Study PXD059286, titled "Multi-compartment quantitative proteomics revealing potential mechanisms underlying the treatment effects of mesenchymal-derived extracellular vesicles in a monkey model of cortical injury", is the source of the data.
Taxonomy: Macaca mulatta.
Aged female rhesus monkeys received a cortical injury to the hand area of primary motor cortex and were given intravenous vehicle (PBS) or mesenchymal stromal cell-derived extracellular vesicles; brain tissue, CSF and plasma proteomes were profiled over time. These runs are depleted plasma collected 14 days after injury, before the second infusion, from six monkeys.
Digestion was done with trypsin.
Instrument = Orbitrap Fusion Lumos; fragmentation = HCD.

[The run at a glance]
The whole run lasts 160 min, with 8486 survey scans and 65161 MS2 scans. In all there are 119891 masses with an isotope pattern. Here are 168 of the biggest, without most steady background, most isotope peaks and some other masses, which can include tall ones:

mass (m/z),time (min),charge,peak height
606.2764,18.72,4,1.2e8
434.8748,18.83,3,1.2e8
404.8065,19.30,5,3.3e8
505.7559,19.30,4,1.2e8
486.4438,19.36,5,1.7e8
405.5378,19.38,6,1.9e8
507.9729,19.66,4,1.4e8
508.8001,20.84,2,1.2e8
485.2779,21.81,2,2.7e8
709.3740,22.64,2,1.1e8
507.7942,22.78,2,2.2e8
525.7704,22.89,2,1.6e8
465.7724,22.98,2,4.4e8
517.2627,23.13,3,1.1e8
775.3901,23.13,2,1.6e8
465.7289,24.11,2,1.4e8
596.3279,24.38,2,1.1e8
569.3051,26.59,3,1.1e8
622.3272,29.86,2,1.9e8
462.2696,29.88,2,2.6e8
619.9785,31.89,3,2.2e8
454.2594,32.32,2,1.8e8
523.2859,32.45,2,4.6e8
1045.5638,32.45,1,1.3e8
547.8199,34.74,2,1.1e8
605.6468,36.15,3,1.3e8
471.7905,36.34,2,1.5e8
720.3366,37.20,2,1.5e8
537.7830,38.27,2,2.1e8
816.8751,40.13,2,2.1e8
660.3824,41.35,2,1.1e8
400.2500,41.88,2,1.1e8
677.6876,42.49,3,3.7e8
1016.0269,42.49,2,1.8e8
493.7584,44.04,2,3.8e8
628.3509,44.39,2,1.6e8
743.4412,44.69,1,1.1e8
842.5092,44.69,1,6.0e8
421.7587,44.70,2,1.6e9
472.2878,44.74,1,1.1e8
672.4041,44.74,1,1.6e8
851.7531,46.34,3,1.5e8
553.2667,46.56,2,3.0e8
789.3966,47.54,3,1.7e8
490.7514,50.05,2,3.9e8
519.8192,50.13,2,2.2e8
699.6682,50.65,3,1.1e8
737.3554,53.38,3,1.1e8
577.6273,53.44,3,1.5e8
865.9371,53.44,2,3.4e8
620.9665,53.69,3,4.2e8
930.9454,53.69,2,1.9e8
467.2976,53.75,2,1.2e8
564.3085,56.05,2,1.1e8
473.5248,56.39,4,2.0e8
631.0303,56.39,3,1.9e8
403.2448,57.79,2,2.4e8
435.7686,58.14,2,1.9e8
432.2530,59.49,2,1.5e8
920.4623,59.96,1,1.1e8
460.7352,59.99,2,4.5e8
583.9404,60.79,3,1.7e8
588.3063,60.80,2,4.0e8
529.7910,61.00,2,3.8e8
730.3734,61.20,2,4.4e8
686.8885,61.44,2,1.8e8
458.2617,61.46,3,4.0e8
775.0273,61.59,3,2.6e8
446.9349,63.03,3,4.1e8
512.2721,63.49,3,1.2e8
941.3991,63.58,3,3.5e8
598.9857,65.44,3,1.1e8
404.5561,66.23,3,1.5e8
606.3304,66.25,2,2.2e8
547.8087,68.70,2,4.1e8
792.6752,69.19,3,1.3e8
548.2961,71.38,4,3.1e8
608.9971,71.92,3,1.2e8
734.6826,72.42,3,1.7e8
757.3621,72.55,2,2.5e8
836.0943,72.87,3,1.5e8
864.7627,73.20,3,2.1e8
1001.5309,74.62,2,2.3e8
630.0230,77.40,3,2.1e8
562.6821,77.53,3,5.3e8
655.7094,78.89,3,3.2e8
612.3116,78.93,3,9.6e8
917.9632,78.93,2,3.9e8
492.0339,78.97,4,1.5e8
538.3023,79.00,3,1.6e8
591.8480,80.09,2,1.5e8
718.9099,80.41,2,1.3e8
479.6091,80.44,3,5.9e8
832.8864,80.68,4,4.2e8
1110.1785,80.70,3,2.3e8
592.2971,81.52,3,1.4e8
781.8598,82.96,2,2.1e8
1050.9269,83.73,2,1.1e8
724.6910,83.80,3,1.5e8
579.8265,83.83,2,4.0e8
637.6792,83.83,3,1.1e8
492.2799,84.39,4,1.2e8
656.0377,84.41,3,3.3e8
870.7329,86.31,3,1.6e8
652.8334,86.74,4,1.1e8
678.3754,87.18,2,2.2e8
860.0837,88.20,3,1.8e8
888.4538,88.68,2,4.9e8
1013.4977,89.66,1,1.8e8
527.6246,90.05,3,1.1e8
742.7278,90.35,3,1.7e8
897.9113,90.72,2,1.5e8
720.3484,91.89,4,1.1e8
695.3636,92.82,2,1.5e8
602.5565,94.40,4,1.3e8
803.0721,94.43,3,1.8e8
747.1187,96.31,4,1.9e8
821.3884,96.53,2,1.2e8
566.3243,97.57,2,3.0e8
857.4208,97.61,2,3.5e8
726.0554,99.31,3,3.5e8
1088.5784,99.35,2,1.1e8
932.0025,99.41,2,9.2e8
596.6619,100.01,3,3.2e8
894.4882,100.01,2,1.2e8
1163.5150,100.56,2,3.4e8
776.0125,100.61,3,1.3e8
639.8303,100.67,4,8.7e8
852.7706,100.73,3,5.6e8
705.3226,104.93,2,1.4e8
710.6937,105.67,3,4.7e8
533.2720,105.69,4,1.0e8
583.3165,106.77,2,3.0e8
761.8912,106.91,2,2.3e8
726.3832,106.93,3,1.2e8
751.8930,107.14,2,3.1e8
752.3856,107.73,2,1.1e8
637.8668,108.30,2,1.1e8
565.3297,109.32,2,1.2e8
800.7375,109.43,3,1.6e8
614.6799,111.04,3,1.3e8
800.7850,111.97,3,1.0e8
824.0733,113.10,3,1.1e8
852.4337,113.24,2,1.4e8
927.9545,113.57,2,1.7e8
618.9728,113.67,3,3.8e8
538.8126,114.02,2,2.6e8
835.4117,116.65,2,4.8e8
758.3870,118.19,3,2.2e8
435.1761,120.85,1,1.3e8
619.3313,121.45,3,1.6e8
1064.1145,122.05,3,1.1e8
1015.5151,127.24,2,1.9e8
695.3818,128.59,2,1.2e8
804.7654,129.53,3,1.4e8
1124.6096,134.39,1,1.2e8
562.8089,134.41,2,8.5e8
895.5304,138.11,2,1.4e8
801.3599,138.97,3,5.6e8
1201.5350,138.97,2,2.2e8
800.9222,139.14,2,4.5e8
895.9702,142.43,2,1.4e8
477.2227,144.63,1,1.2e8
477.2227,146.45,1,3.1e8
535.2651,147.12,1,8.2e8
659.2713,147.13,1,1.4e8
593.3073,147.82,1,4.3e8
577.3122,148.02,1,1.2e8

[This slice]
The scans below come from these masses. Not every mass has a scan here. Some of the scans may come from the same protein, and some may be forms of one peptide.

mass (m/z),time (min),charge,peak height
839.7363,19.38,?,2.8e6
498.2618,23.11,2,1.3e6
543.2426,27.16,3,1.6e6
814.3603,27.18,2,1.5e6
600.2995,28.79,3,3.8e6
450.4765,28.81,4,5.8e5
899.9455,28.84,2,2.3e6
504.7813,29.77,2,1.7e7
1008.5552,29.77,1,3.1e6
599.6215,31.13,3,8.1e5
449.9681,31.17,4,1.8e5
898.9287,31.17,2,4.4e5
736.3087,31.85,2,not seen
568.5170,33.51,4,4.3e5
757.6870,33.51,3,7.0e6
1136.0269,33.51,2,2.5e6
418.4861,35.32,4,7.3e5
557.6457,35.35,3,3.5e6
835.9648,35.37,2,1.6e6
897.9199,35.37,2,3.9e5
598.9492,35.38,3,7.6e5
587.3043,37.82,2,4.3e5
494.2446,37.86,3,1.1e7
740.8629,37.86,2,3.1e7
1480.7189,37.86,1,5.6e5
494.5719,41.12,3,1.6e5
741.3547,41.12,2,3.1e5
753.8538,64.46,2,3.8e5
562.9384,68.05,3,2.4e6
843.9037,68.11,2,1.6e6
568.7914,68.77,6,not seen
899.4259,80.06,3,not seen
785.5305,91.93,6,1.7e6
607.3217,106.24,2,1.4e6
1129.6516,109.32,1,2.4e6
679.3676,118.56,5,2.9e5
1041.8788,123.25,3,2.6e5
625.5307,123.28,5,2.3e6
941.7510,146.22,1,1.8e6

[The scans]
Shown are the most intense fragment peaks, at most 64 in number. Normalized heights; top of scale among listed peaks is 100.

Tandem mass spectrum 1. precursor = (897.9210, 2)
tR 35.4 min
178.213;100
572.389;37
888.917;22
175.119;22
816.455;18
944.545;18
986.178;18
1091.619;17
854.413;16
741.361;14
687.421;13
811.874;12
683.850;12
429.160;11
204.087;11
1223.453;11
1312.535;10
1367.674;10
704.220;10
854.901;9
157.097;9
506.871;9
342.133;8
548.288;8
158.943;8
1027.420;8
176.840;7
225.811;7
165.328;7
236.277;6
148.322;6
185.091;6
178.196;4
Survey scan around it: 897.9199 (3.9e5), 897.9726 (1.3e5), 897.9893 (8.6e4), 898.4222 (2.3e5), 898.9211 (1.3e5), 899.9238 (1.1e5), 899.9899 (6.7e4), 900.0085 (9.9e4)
Fragment ions: y1 at 175.119, y5 at 572.389, y6 at 687.421, y7 at 816.455, y8 at 944.545, y9 at 1091.619, y11++ at 683.850, y12++ at 741.361, y14++ at 854.413, b2 at 185.091, b4 at 429.160, b6 at 704.220, b10 at 1223.453, a2 at 157.097, precursor-H2O++ at 888.917
Rank 1: SPEDC[+57.0215]DFKEDGLVKR, probability 99%
Source protein: Cathelicidin antimicrobial peptide (CAMP, Q9GLV5)

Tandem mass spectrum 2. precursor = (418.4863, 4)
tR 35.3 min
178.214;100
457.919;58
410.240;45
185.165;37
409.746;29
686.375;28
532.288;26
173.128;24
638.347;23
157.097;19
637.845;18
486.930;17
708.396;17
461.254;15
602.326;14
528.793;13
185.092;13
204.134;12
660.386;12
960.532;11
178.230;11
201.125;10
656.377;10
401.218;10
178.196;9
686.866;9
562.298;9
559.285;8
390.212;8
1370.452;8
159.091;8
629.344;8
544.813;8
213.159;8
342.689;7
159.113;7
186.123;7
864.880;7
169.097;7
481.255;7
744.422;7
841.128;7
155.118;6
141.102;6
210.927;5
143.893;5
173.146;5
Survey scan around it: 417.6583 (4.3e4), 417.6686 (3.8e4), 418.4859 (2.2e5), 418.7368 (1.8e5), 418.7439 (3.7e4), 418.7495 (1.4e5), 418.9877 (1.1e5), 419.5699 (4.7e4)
Fragment ions: y2 at 204.134, y3 at 390.212, y4 at 461.254, y5 at 532.288, y6 at 660.386, y9 at 960.532, y10++ at 544.813, y11++ at 602.326, y12++ at 637.845, y13++ at 686.375, y13+++ at 457.919, y14+++ at 486.930, b2 at 213.159, y2-H2O at 186.123, y12-NH3++ at 629.344, a2 at 185.165, W immonium at 159.091, y12++ iso1 at 638.347
Rank 1: VLSPADKSNVKAAWGK, probability 99%
Source protein: Hemoglobin subunit alpha (HBA, P63108) (or a close relative)

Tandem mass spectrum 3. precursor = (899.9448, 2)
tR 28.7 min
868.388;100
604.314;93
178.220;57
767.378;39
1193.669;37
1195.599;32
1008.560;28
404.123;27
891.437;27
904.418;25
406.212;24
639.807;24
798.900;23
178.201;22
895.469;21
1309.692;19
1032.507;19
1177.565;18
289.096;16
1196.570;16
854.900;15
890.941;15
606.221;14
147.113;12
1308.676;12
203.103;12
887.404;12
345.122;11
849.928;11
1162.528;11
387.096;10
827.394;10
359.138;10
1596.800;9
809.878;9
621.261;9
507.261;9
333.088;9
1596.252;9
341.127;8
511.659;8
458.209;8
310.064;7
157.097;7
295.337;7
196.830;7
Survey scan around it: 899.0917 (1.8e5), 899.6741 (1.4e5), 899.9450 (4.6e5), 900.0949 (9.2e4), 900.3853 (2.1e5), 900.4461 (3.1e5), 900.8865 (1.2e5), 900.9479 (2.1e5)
Fragment ions: y1 at 147.113, y3 at 406.212, y4 at 507.261, y5 at 604.314, y6 at 767.378, y7 at 895.469, y8 at 1008.560, y10 at 1193.669, y11 at 1308.676, y13 at 1596.800, y13++ at 798.900, b2 at 203.103, b5 at 606.221, b8 at 904.418, b9 at 1032.507, b10 at 1195.599, b3-H2O at 345.122, b8-NH3 at 887.404, b10-H2O at 1177.565, precursor-H2O++ at 890.941, precursor-NH3++ at 891.437, int. C[+57.0215]Q at 289.096, int. PTC[+57.0215]-H2O at 341.127, int. PTC[+57.0215] at 359.138, int. C[+57.0215]QD at 404.123, int. PTC[+57.0215]V at 458.209
Rank 1: TTC[+57.0215]QDGKLKYPTC[+57.0215]VK, probability 99%
Source protein: Complement factor H (CFH, H9H3P6)

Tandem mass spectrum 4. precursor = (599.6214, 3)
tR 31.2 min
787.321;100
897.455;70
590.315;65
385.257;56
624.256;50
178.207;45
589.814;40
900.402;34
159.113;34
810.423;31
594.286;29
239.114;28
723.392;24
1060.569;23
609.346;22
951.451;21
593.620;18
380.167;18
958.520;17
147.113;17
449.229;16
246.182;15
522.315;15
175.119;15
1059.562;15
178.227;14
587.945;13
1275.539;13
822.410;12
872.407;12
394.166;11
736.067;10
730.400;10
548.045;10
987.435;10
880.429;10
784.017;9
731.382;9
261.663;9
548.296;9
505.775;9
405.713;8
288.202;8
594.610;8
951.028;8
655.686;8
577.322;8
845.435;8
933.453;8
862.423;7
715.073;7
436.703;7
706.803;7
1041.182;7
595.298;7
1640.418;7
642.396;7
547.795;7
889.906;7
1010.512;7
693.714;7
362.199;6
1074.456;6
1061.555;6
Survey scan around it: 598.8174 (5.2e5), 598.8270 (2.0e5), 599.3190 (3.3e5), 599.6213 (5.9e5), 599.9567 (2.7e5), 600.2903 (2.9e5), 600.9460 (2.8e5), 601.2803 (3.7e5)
Fragment ions: y1 at 175.119, y2 at 288.202, y3 at 385.257, y4 at 522.315, y4++ at 261.663, y5 at 609.346, y6 at 723.392, y6++ at 362.199, y7 at 810.423, y7++ at 405.713, y8 at 897.455, y8++ at 449.229, y9++ at 505.775, b5 at 624.256, b6 at 787.321, b6++ at 394.166, b7 at 900.402, b8 at 987.435, b9 at 1074.456, b11 at 1275.539, b12++ at 706.803, y8-NH3 at 880.429, a7 at 872.407, precursor-H2O+++ at 593.620
Rank 1: C[+57.0215]RSGYYLSSNSHPLR, probability 99%
Source protein: Complement factor H (CFH, H9H3P6)
Another precursor seems to contribute: HTLNQIDEVK/2 at m/z 598.82, with y1 at 147.113, b2 at 239.114, y2 at 246.182, b7 at 822.410, y7 at 845.435, b8 at 951.451, y8 at 958.520, y9 at 1059.562

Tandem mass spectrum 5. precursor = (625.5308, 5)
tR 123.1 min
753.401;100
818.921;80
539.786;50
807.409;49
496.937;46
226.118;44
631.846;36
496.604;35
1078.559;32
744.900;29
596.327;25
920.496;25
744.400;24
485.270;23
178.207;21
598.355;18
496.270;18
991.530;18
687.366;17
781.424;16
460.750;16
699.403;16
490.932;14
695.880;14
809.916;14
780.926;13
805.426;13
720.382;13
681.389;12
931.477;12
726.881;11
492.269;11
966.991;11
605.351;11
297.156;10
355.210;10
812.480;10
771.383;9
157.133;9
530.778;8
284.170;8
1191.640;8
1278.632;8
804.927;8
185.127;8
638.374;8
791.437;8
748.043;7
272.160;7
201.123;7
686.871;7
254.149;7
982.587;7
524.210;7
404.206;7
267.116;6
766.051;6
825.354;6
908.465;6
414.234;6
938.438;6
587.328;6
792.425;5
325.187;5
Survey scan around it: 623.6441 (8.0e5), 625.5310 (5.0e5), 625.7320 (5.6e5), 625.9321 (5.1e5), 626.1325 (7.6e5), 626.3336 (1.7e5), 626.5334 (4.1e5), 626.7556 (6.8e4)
Fragment ions: y2 at 284.170, y3 at 355.210, y4 at 492.269, y5 at 605.351, y6 at 720.382, y7 at 807.409, y7++ at 404.206, y8 at 920.496, y8++ at 460.750, y9 at 991.530, y9++ at 496.270, y10 at 1078.559, y10++ at 539.786, y11 at 1191.640, y11++ at 596.327, y12++ at 631.846, y14++ at 744.400, y14+++ at 496.604, y15++ at 809.916, y22+++ at 771.383, b4 at 414.234, b5 at 485.270, b6 at 598.355, b7 at 699.403, b8 at 812.480, b10 at 982.587, b13++ at 638.374, b14++ at 695.880, b15++ at 753.401, b16++ at 818.921, b18++ at 931.477, b19++ at 966.991, y10-H2O++ at 530.778, y11-H2O++ at 587.328, b7-H2O at 681.389, b14-NH3++ at 687.366, int. AL-CO at 157.133, int. AL at 185.127, int. LS at 201.123, int. PQ at 226.118, int. ALS-H2O at 254.149, int. ALS at 272.160, int. PQA at 297.156, y14+++ iso1 at 496.937, y14++ iso1 at 744.900
Rank 1: KVADALTLAVGHVDDMPQALSALSDLHAHK, probability 99%
Source protein: a variant or close relative of Hemoglobin subunit alpha (HBA, P63108)

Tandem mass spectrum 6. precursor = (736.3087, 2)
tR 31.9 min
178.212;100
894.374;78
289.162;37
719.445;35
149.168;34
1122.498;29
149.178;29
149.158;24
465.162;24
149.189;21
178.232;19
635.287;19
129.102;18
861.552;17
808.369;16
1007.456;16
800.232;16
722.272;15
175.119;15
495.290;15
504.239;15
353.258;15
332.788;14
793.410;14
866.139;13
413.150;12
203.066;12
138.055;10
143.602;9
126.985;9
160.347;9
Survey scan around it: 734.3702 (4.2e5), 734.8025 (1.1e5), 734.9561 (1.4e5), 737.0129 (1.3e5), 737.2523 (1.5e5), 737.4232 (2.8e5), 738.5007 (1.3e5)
Fragment ions: y1 at 175.119, y2 at 289.162, y7 at 894.374, y8 at 1007.456, y8++ at 504.239, y9 at 1122.498, y10++ at 635.287, b2 at 203.066, b4 at 465.162
Rank 1: DSFDISC[+57.0215]DKDNR, probability 99%
Source protein: Cathelicidin antimicrobial peptide (CAMP, Q9GLV5)

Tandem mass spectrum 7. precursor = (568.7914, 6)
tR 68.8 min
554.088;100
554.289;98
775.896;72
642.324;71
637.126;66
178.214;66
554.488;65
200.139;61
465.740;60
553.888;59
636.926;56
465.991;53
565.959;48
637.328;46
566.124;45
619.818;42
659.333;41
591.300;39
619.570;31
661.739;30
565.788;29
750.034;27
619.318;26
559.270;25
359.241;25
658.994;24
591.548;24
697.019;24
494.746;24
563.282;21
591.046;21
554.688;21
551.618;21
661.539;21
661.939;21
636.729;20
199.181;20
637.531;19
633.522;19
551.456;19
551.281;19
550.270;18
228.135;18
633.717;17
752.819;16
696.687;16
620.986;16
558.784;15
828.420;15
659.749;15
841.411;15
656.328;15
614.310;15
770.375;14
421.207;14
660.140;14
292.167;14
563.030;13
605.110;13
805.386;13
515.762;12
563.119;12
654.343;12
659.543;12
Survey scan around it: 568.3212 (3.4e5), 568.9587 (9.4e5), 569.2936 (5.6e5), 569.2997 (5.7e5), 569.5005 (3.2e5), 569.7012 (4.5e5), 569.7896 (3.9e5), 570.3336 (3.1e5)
Fragment ions: no ion series assigned
Rank 1: unknown

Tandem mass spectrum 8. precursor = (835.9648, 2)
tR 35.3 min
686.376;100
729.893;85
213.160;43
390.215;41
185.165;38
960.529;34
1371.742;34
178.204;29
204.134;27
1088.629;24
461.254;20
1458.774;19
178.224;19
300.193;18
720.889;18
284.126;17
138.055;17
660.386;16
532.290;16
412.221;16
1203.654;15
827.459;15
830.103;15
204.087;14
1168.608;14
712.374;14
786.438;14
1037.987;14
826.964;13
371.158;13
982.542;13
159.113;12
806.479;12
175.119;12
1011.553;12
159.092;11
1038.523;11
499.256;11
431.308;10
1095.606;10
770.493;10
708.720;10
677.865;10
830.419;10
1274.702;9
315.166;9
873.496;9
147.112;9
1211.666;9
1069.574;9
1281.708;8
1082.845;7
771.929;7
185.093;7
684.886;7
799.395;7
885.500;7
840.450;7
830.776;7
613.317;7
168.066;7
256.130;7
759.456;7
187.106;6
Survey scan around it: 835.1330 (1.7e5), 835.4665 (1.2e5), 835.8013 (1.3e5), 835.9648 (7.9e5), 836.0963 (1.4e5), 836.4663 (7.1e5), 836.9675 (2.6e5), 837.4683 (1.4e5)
The same neutral mass as scan 2, in a different charge state and at about the same time. The peaks in common include scan 2's b2, y2, y3, y4, y5, y6, y9 and y13++.
Fragment ions: y1 at 147.112, y2 at 204.134, y3 at 390.215, y4 at 461.254, y5 at 532.290, y6 at 660.386, y7 at 759.456, y8 at 873.496, y9 at 960.529, y10 at 1088.629, y11 at 1203.654, y12 at 1274.702, y13 at 1371.742, y13++ at 686.376, y14 at 1458.774, y14++ at 729.893, y15++ at 786.438, b2 at 213.160, b3 at 300.193, b10 at 1011.553, b13 at 1281.708, y2-NH3 at 187.106, y13-NH3++ at 677.865, y14-H2O++ at 720.889, a2 at 185.165, precursor-H2O++ at 826.964, precursor-NH3++ at 827.459, int. SP at 185.093, int. SPA at 256.130, int. PAD at 284.126, int. ADK at 315.166, int. SPAD at 371.158, int. PADK at 412.221, int. PADKS at 499.256, W immonium at 159.092
Rank 1: VLSPADKSNVKAAWGK, probability 99%
Source protein: Hemoglobin subunit alpha (HBA, P63108) (or a close relative)

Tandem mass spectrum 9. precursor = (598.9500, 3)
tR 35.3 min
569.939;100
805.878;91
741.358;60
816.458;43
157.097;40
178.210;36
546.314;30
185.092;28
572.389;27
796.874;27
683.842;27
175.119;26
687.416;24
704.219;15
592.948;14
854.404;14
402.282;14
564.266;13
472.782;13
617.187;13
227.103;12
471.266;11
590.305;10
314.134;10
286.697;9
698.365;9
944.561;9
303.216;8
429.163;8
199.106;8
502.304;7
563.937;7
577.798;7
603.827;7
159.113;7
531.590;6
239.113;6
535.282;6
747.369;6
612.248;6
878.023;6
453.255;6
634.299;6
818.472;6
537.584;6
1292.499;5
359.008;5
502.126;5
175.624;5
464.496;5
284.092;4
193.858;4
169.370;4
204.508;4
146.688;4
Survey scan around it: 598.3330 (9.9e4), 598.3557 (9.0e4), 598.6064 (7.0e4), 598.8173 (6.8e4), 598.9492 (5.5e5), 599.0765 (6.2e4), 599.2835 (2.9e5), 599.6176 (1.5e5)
Same neutral mass as scan 1, at another charge and at about the same time. Recurring here: scan 1's y1, y5, y6, y7, y8, y11++, y12++ and y14++.
Fragment ions: y1 at 175.119, y2 at 303.216, y3 at 402.282, y5 at 572.389, y5++ at 286.697, y6 at 687.416, y7 at 816.458, y8 at 944.561, y8++ at 472.782, y9++ at 546.314, y10++ at 603.827, y11++ at 683.842, y12++ at 741.358, y13++ at 805.878, y13+++ at 537.584, y14++ at 854.404, y14+++ at 569.939, b2 at 185.092, b3 at 314.134, b4 at 429.163, b6 at 704.219, y13-H2O++ at 796.874, a2 at 157.097, precursor-H2O+++ at 592.948, int. PE-CO at 199.106, int. PE at 227.103, int. PEDC[+57.0215]D at 617.187
Rank 1: SPEDC[+57.0215]DFKEDGLVKR, probability 99%
Source protein: Cathelicidin antimicrobial peptide (CAMP, Q9GLV5)

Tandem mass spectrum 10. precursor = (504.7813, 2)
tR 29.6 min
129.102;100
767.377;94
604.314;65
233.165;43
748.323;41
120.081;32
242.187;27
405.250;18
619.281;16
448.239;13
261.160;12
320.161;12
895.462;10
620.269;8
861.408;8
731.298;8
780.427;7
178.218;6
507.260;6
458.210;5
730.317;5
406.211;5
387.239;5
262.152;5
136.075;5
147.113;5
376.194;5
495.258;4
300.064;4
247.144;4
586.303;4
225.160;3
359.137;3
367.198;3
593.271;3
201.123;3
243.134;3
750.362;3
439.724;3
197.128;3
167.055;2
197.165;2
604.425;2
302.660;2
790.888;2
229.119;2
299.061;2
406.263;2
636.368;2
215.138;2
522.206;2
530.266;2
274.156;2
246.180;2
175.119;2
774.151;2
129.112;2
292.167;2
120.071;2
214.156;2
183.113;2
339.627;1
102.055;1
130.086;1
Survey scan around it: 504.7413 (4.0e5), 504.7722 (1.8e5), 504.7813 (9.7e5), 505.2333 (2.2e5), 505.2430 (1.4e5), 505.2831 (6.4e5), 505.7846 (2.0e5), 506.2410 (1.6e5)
Against scan 3, the neutral mass is about 790.33 Da lighter. Shared peaks include scan 3's y1, y3, y4, y5 and y6. Moved by the same mass: scan 3's b9 to 242.187 (b2 here).
Fragment ions: y1 at 147.113, y2 at 246.180, y3 at 406.211, y4 at 507.260, y5 at 604.314, y5++ at 302.660, y6 at 767.377, y7++ at 448.239, b2 at 242.187, b3 at 405.250, y1-H2O at 129.102, y1-NH3 at 130.086, y5-H2O at 586.303, y7-NH3++ at 439.724, b2-NH3 at 225.160, b3-H2O at 387.239, int. KY at 292.167, int. PTC[+57.0215] at 359.137, int. PTC[+57.0215]V at 458.210, int. YPTC[+57.0215] at 522.206, Y immonium at 136.075
Rank 1: LKYPTC[+57.0215]VK, probability 99%
Source protein: Complement factor H (CFH, H9H3P6)

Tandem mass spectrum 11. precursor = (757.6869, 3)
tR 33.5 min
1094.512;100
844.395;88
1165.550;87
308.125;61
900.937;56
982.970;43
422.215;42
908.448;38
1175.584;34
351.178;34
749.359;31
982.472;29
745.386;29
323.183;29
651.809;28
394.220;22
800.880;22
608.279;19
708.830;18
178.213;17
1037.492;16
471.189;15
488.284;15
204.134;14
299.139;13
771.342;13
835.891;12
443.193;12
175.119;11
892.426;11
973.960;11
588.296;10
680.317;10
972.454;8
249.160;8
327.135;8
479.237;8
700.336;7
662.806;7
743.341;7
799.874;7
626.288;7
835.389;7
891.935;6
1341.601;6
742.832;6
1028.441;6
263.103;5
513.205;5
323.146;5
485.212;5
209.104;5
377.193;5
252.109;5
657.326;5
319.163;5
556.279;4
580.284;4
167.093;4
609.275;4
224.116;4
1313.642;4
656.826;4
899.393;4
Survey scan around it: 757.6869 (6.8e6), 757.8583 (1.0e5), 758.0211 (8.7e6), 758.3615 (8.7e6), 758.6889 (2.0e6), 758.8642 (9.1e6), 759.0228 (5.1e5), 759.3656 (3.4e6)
Fragment ions: y2 at 204.134, y3 at 319.163, y4++ at 224.116, y10 at 1175.584, y10++ at 588.296, y11++ at 656.826, y12++ at 700.336, y14++ at 800.880, y15++ at 844.395, y16++ at 900.937, y17++ at 982.472, b3 at 308.125, b4 at 471.189, y15-H2O++ at 835.389, y15-NH3++ at 835.891, y16-H2O++ at 891.935, y16-NH3++ at 892.426, y17-NH3++ at 973.960, a4 at 443.193, y11++ iso1 at 657.326, y17++ iso1 at 982.970
Rank 1: SGYYLSSNSHPLRTTC[+57.0215]QDGK, probability 99%
Source protein: Complement factor H (CFH, H9H3P6)

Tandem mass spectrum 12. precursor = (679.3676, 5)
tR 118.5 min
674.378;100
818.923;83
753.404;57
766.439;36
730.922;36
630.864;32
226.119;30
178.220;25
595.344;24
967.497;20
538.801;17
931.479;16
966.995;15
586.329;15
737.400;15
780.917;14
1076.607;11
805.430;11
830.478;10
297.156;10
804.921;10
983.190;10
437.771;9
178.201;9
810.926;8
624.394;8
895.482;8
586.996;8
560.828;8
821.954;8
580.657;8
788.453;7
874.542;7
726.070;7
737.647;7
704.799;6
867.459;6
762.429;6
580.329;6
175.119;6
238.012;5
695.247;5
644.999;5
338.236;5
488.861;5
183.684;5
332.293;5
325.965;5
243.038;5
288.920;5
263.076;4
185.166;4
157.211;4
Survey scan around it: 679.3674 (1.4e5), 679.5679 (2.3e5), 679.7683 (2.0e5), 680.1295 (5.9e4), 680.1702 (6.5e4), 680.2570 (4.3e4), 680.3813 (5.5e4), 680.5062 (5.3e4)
Relative to scan 5, the neutral mass is about 269.18 Da heavier. Recurring here: that scan's b15++, b16++, b18++ and b19++. Moved by the same mass, divided by the ion's charge: that scan's y3 to 624.394 (y5 here), y5 to 874.542 (y7 here), y7 to 1076.607 (y9 here), y7++ to 538.801 (y9++ here), y8++ to 595.344 (y10++ here).
Fragment ions: y1 at 175.119, y5 at 624.394, y7 at 874.542, y7++ at 437.771, y9 at 1076.607, y9++ at 538.801, y10++ at 595.344, y11++ at 630.864, y12++ at 674.378, y13++ at 730.922, y14++ at 766.439, y15++ at 830.478, y16+++ at 586.329, b15++ at 753.404, b16++ at 818.923, b17++ at 867.459, b18++ at 931.479, b19++ at 966.995, b19+++ at 644.999, y15-NH3++ at 821.954, b12-NH3++ at 580.329, int. PQ at 226.119, int. PQA at 297.156, b19++ iso1 at 967.497
Rank 1: KVADALTLAVGHVDDMPQALSALSDLHAHKLR, probability 90%
Source protein: a variant or close relative of Hemoglobin subunit alpha (HBA, P63108)

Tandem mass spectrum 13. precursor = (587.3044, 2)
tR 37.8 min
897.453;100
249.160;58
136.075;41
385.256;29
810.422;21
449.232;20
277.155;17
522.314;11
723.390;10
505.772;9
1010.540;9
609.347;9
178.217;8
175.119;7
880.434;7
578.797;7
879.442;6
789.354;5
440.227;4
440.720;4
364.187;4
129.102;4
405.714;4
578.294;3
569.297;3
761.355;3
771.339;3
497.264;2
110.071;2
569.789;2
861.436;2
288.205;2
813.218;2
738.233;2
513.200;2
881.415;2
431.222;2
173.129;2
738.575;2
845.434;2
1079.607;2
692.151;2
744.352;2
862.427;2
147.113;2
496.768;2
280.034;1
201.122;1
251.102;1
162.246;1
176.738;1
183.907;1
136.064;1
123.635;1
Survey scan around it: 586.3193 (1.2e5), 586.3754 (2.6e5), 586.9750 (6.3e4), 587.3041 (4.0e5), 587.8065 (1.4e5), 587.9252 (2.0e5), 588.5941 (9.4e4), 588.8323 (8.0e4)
Compared with scan 4, this peptide measures about 623.25 Da lighter. Shared peaks include scan 4's y4, y5, y6, y7, y7++, y8, y8++ and y9++. Moved by the same mass: scan 4's b7 to 277.155 (b2 here), b8 to 364.187 (b3 here).
Fragment ions: y1 at 175.119, y2 at 288.205, y3 at 385.256, y4 at 522.314, y5 at 609.347, y6 at 723.390, y7 at 810.422, y7++ at 405.714, y8 at 897.453, y8++ at 449.232, y9 at 1010.540, y9++ at 505.772, b2 at 277.155, b3 at 364.187, b7 at 789.354, y8-H2O at 879.442, y8-NH3 at 880.434, y8-H2O++ at 440.227, y8-NH3++ at 440.720, y9-H2O++ at 496.768, y9-NH3++ at 497.264, b7-H2O at 771.339, a2 at 249.160, a7 at 761.355, precursor-H2O++ at 578.294, precursor-NH3++ at 578.797, int. LS-CO at 173.129, int. LS at 201.122, H immonium at 110.071, Y immonium at 136.075
Rank 1: YLSSNSHPLR, probability 99%
Source protein: Complement factor H (CFH, H9H3P6)

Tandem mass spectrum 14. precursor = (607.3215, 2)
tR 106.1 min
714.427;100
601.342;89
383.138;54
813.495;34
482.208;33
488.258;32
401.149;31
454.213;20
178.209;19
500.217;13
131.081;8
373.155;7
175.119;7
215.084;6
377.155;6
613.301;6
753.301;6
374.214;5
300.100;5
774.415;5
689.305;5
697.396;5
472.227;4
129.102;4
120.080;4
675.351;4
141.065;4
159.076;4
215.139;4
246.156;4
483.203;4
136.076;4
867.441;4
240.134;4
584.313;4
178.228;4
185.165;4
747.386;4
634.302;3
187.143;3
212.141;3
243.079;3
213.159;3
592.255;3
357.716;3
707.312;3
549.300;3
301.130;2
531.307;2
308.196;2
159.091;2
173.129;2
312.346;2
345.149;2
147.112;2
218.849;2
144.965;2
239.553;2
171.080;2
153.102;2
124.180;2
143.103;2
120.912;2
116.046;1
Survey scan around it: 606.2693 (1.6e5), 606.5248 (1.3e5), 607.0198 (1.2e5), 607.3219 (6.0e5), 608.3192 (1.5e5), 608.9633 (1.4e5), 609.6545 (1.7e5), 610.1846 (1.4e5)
Fragment ions: y1 at 175.119, y2 at 246.156, y3 at 374.214, y4 at 488.258, y5 at 601.342, y6 at 714.427, y6++ at 357.716, y7 at 813.495, b2 at 243.079, b3 at 300.100, b4 at 401.149, b5 at 500.217, b6 at 613.301, y5-NH3 at 584.313, y6-NH3 at 697.396, b4-H2O at 383.138, b5-H2O at 482.208, a2 at 215.084, a4 at 373.155, int. GT-CO at 131.081, int. GT-H2O at 141.065, int. GT at 159.076, int. VI-CO at 185.165, int. VI at 213.159
Rank 1: C[+39.9949]VGTVILNQAR, probability 75%
Source protein: Cathelicidin antimicrobial peptide (CAMP, Q9GLV5), if the peptide is right

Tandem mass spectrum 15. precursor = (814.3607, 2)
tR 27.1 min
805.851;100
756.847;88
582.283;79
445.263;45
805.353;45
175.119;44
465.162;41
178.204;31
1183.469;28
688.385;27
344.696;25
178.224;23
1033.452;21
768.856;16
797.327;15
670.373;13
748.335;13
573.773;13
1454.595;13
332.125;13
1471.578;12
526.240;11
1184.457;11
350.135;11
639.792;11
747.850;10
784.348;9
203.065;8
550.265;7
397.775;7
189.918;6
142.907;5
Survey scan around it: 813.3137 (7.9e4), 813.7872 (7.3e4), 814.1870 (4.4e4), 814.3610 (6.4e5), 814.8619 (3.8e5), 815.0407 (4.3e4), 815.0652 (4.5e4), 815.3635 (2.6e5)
Relative to scan 6, the neutral mass is about 156.10 Da heavier. Shared peaks include that scan's b2, b4 and y1. Moved by the same mass, divided by the ion's charge: scan 6's y2 to 445.263 (y3 here), y8++ to 582.283 (y9++ here).
Fragment ions: y1 at 175.119, y3 at 445.263, y5 at 688.385, y9++ at 582.283, y10++ at 639.792, y12++ at 756.847, b2 at 203.065, b3 at 350.135, b4 at 465.162, y5-H2O at 670.373, y8-NH3 at 1033.452, y9-NH3++ at 573.773, y12-NH3++ at 748.335, b3-H2O at 332.125, precursor-H2O++ at 805.353, precursor-NH3++ at 805.851
Rank 1: DSFDISC[+57.0215]DKDNRR, probability 99%
Source protein: Cathelicidin antimicrobial peptide (CAMP, Q9GLV5)

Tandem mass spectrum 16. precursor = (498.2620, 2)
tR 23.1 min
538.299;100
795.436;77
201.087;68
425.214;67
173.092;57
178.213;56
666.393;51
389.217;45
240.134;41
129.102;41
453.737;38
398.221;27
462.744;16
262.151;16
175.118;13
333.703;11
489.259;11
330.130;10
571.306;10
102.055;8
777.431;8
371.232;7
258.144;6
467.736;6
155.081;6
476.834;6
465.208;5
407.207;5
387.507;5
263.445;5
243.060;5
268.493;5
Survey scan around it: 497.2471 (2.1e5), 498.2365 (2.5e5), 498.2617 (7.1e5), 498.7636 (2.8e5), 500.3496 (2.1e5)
Fragment ions: y1 at 175.118, y2 at 262.151, y3 at 425.214, y4 at 538.299, y5 at 666.393, y5++ at 333.703, y6 at 795.436, y6++ at 398.221, y7++ at 462.744, b2 at 201.087, b3 at 330.130, b5 at 571.306, y3-H2O at 407.207, y6-H2O at 777.431, y6-H2O++ at 389.217, y7-H2O++ at 453.737, a2 at 173.092, precursor-H2O++ at 489.259, int. EK-H2O at 240.134, int. EK at 258.144, E immonium at 102.055
Rank 1: AEEKLYSR, probability 99%
Source protein: Complement factor H (CFH, H9H3P6)

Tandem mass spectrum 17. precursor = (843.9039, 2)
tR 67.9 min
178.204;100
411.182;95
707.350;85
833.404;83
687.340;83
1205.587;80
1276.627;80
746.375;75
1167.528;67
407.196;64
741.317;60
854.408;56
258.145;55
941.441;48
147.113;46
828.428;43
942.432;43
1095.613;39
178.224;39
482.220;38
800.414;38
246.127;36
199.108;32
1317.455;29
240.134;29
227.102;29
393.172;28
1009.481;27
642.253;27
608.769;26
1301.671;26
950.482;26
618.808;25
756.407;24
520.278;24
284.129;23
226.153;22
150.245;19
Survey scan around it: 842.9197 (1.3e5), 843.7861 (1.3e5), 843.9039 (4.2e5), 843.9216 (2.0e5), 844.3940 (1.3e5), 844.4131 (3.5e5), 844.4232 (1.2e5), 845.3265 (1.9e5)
Fragment ions: y1 at 147.113, y3 at 407.196, y4 at 520.278, y6 at 746.375, y7 at 833.404, y10 at 1205.587, y11 at 1276.627, y12++ at 707.350, b3 at 411.182, b4 at 482.220, b5 at 642.253, b6 at 741.317, b7 at 854.408, b8 at 941.441, b10 at 1167.528, y2-H2O at 258.145, b3-H2O at 393.172, a2 at 246.127, int. PE-CO at 199.108, int. PE at 227.102
Rank 1: C[+57.0215]LHAC[+57.0215]VISPEIMEK, probability 99%
Source protein: Complement factor H (CFH, H9H3P6)

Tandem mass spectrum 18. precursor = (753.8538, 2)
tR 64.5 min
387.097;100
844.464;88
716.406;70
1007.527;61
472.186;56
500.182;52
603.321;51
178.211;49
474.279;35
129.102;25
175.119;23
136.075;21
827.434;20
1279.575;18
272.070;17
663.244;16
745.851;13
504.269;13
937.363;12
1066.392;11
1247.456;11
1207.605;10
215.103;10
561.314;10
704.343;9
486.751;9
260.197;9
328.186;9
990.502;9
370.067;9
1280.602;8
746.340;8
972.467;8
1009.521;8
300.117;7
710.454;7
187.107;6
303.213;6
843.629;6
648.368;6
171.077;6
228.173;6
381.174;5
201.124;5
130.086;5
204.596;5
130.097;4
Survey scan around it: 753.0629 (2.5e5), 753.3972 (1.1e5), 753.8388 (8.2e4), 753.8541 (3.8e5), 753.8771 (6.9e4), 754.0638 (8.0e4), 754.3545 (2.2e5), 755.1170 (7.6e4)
Fragment ions: y1 at 175.119, y2 at 303.213, y4 at 474.279, y5 at 603.321, y6 at 716.406, y7 at 844.464, y8 at 1007.527, y8++ at 504.269, b2 at 272.070, b3 at 387.097, b4 at 500.182, b5 at 663.244, y7-NH3 at 827.434, y8-NH3 at 990.502, b3-NH3 at 370.067, a4 at 472.186, Y immonium at 136.075
Rank 1: C[+57.0215]Q[-17.0265]DLYQLEGNKR, probability 75%
Source protein: Complement factor H (CFH, H9H3P6), if the peptide is right

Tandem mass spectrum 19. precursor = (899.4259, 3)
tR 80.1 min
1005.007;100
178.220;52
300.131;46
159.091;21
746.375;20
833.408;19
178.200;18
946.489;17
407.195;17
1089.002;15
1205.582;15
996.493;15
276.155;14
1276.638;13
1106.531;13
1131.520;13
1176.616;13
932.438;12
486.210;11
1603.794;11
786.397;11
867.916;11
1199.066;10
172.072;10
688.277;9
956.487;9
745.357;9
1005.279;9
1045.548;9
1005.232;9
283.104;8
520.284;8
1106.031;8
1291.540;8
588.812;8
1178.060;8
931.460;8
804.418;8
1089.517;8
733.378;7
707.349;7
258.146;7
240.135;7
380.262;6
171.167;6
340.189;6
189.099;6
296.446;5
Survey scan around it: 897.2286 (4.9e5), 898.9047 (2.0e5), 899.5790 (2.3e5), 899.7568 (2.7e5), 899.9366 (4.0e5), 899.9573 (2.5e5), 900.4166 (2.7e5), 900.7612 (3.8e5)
Against scan 17, the neutral mass is about 1009.46 Da heavier. The peaks in common include that scan's y3, y4, y6, y7, y10, y11 and y12++.
Fragment ions: y2 at 276.155, y3 at 407.195, y4 at 520.284, y6 at 746.375, y7 at 833.408, y8 at 946.489, y9 at 1045.548, y10 at 1205.582, y11 at 1276.638, y12++ at 707.349, y16++ at 956.487, y17++ at 1005.007, y19++ at 1106.031, y20++ at 1199.066, b2 at 172.072, b3 at 300.131, b4 at 486.210, b6 at 688.277, b16++ at 932.438, b19++ at 1089.002, y2-H2O at 258.146, y17-NH3++ at 996.493, b3-NH3 at 283.104, int. PEI at 340.189, int. PPKC[+57.0215]LH at 733.378, W immonium at 159.091, y19++ iso1 at 1106.531
Rank 1: NGQWSDPPKC[+57.0215]LHAC[+57.0215]VISPEIMEK, probability 99%
Source protein: Complement factor H (CFH, H9H3P6)

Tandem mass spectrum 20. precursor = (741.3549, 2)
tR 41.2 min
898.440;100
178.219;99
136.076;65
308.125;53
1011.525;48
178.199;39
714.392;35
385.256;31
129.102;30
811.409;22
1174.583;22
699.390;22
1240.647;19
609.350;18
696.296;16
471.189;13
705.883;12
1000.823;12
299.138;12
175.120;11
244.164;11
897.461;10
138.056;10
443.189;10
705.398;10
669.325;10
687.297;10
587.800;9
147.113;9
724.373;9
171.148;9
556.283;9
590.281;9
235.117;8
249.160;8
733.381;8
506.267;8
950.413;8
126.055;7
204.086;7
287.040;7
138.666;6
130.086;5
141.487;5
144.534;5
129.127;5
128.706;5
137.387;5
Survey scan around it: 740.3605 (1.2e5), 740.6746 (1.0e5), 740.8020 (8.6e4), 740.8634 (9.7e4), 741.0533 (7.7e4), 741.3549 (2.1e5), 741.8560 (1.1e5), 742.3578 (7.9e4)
Relative to scan 13, the neutral mass is about 308.10 Da heavier. Recurring here: scan 13's y1, y3 and y5.
Fragment ions: y1 at 175.120, y3 at 385.256, y5 at 609.350, y6 at 724.373, y7 at 811.409, y8 at 898.440, y9 at 1011.525, y9++ at 506.267, y10 at 1174.583, y10++ at 587.800, y11++ at 669.325, b3 at 308.125, b4 at 471.189, int. HP at 235.117, Y immonium at 136.076
Rank 1: SGYYLSSN[+0.9840]SHPLR, probability 99%
Source protein: Complement factor H (CFH, H9H3P6)

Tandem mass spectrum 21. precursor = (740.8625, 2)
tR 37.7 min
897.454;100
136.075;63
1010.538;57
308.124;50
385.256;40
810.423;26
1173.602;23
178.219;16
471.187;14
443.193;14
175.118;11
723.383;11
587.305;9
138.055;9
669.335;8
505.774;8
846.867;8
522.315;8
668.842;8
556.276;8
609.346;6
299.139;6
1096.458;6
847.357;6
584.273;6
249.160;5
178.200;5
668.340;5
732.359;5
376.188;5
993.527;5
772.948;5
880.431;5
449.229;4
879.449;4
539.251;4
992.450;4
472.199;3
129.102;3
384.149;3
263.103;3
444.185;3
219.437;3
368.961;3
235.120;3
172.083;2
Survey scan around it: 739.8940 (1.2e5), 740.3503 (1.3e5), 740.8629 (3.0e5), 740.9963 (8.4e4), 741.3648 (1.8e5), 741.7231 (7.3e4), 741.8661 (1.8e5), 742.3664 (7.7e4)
Relative to scan 20, the neutral mass is about 0.98 Da lighter. Shared peaks include scan 20's b3, b4, y1, y3 and y5. Moved by the same mass, divided by the ion's charge: scan 20's y6 to 723.383, y7 to 810.423, y8 to 897.454, y9 to 1010.538, y9++ to 505.774.
Fragment ions: y1 at 175.118, y3 at 385.256, y4 at 522.315, y5 at 609.346, y6 at 723.383, y7 at 810.423, y8 at 897.454, y8++ at 449.229, y9 at 1010.538, y9++ at 505.774, y10 at 1173.602, y10++ at 587.305, y11++ at 668.842, b3 at 308.124, b4 at 471.187, b5 at 584.273, y8-H2O at 879.449, y8-NH3 at 880.431, a4 at 443.193, a5 at 556.276, int. HP at 235.120, Y immonium at 136.075
Rank 1: SGYYLSSNSHPLR, probability 99%
Source protein: Complement factor H (CFH, H9H3P6)

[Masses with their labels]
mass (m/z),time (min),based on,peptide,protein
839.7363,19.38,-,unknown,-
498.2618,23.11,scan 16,AEEKLYSR,CFH
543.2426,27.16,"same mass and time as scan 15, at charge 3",DSFDISC[+57.0215]DKDNRR,CAMP
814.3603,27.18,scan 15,DSFDISC[+57.0215]DKDNRR,CAMP
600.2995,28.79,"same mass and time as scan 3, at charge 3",TTC[+57.0215]QDGKLKYPTC[+57.0215]VK,CFH
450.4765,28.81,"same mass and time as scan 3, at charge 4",TTC[+57.0215]QDGKLKYPTC[+57.0215]VK,CFH
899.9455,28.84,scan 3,TTC[+57.0215]QDGKLKYPTC[+57.0215]VK,CFH
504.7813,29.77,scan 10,LKYPTC[+57.0215]VK,CFH
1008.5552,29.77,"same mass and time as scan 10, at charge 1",LKYPTC[+57.0215]VK,CFH
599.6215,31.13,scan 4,C[+57.0215]RSGYYLSSNSHPLR,CFH
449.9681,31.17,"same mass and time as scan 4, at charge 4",C[+57.0215]RSGYYLSSNSHPLR,CFH
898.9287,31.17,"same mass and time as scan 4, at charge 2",C[+57.0215]RSGYYLSSNSHPLR,CFH
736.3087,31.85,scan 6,DSFDISC[+57.0215]DKDNR,CAMP
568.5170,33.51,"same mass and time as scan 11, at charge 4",SGYYLSSNSHPLRTTC[+57.0215]QDGK,CFH
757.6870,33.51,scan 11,SGYYLSSNSHPLRTTC[+57.0215]QDGK,CFH
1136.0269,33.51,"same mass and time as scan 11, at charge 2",SGYYLSSNSHPLRTTC[+57.0215]QDGK,CFH
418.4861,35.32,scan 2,VLSPADKSNVKAAWGK,HBA (or a close relative)
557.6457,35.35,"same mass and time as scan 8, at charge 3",VLSPADKSNVKAAWGK,HBA (or a close relative)
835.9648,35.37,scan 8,VLSPADKSNVKAAWGK,HBA (or a close relative)
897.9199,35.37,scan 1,SPEDC[+57.0215]DFKEDGLVKR,CAMP
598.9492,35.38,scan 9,SPEDC[+57.0215]DFKEDGLVKR,CAMP
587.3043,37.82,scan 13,YLSSNSHPLR,CFH
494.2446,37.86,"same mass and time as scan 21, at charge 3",SGYYLSSNSHPLR,CFH
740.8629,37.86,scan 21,SGYYLSSNSHPLR,CFH
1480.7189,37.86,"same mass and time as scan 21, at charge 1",SGYYLSSNSHPLR,CFH
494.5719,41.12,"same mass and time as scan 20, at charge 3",SGYYLSSN[+0.9840]SHPLR,CFH
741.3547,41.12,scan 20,SGYYLSSN[+0.9840]SHPLR,CFH
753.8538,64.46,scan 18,C[+57.0215]Q[-17.0265]DLYQLEGNKR (uncertain),"CFH, if the peptide is right"
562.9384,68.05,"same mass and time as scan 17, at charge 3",C[+57.0215]LHAC[+57.0215]VISPEIMEK,CFH
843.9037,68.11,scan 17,C[+57.0215]LHAC[+57.0215]VISPEIMEK,CFH
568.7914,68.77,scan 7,unknown,-
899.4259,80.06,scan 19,NGQWSDPPKC[+57.0215]LHAC[+57.0215]VISPEIMEK,CFH
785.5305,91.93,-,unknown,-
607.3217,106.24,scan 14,C[+39.9949]VGTVILNQAR (uncertain),"CAMP, if the peptide is right"
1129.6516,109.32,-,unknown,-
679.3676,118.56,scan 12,KVADALTLAVGHVDDMPQALSALSDLHAHKLR,a variant or close relative of HBA
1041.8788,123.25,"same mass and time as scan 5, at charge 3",KVADALTLAVGHVDDMPQALSALSDLHAHK,a variant or close relative of HBA
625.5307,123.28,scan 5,KVADALTLAVGHVDDMPQALSALSDLHAHK,a variant or close relative of HBA
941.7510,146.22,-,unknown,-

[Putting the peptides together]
- Scans 1, 6, 9 and 15: 3 peptides of Cathelicidin antimicrobial peptide (CAMP, Q9GLV5). These scans cover residues 93-107 and 119-131 of its 170 residues. Scan 14 may belong here too.
- Scans 2, 5, 8 and 12: 3 peptides of Hemoglobin subunit alpha (HBA, P63108) or of its close relatives.
- Scans 3, 4, 10, 11, 13, 16, 17, 19, 20 and 21: 9 peptides of Complement factor H (CFH, H9H3P6). These scans cover residues 1154-1176, 1185-1192 and 1201-1230 of its 1235 residues. Scan 18 may belong here too.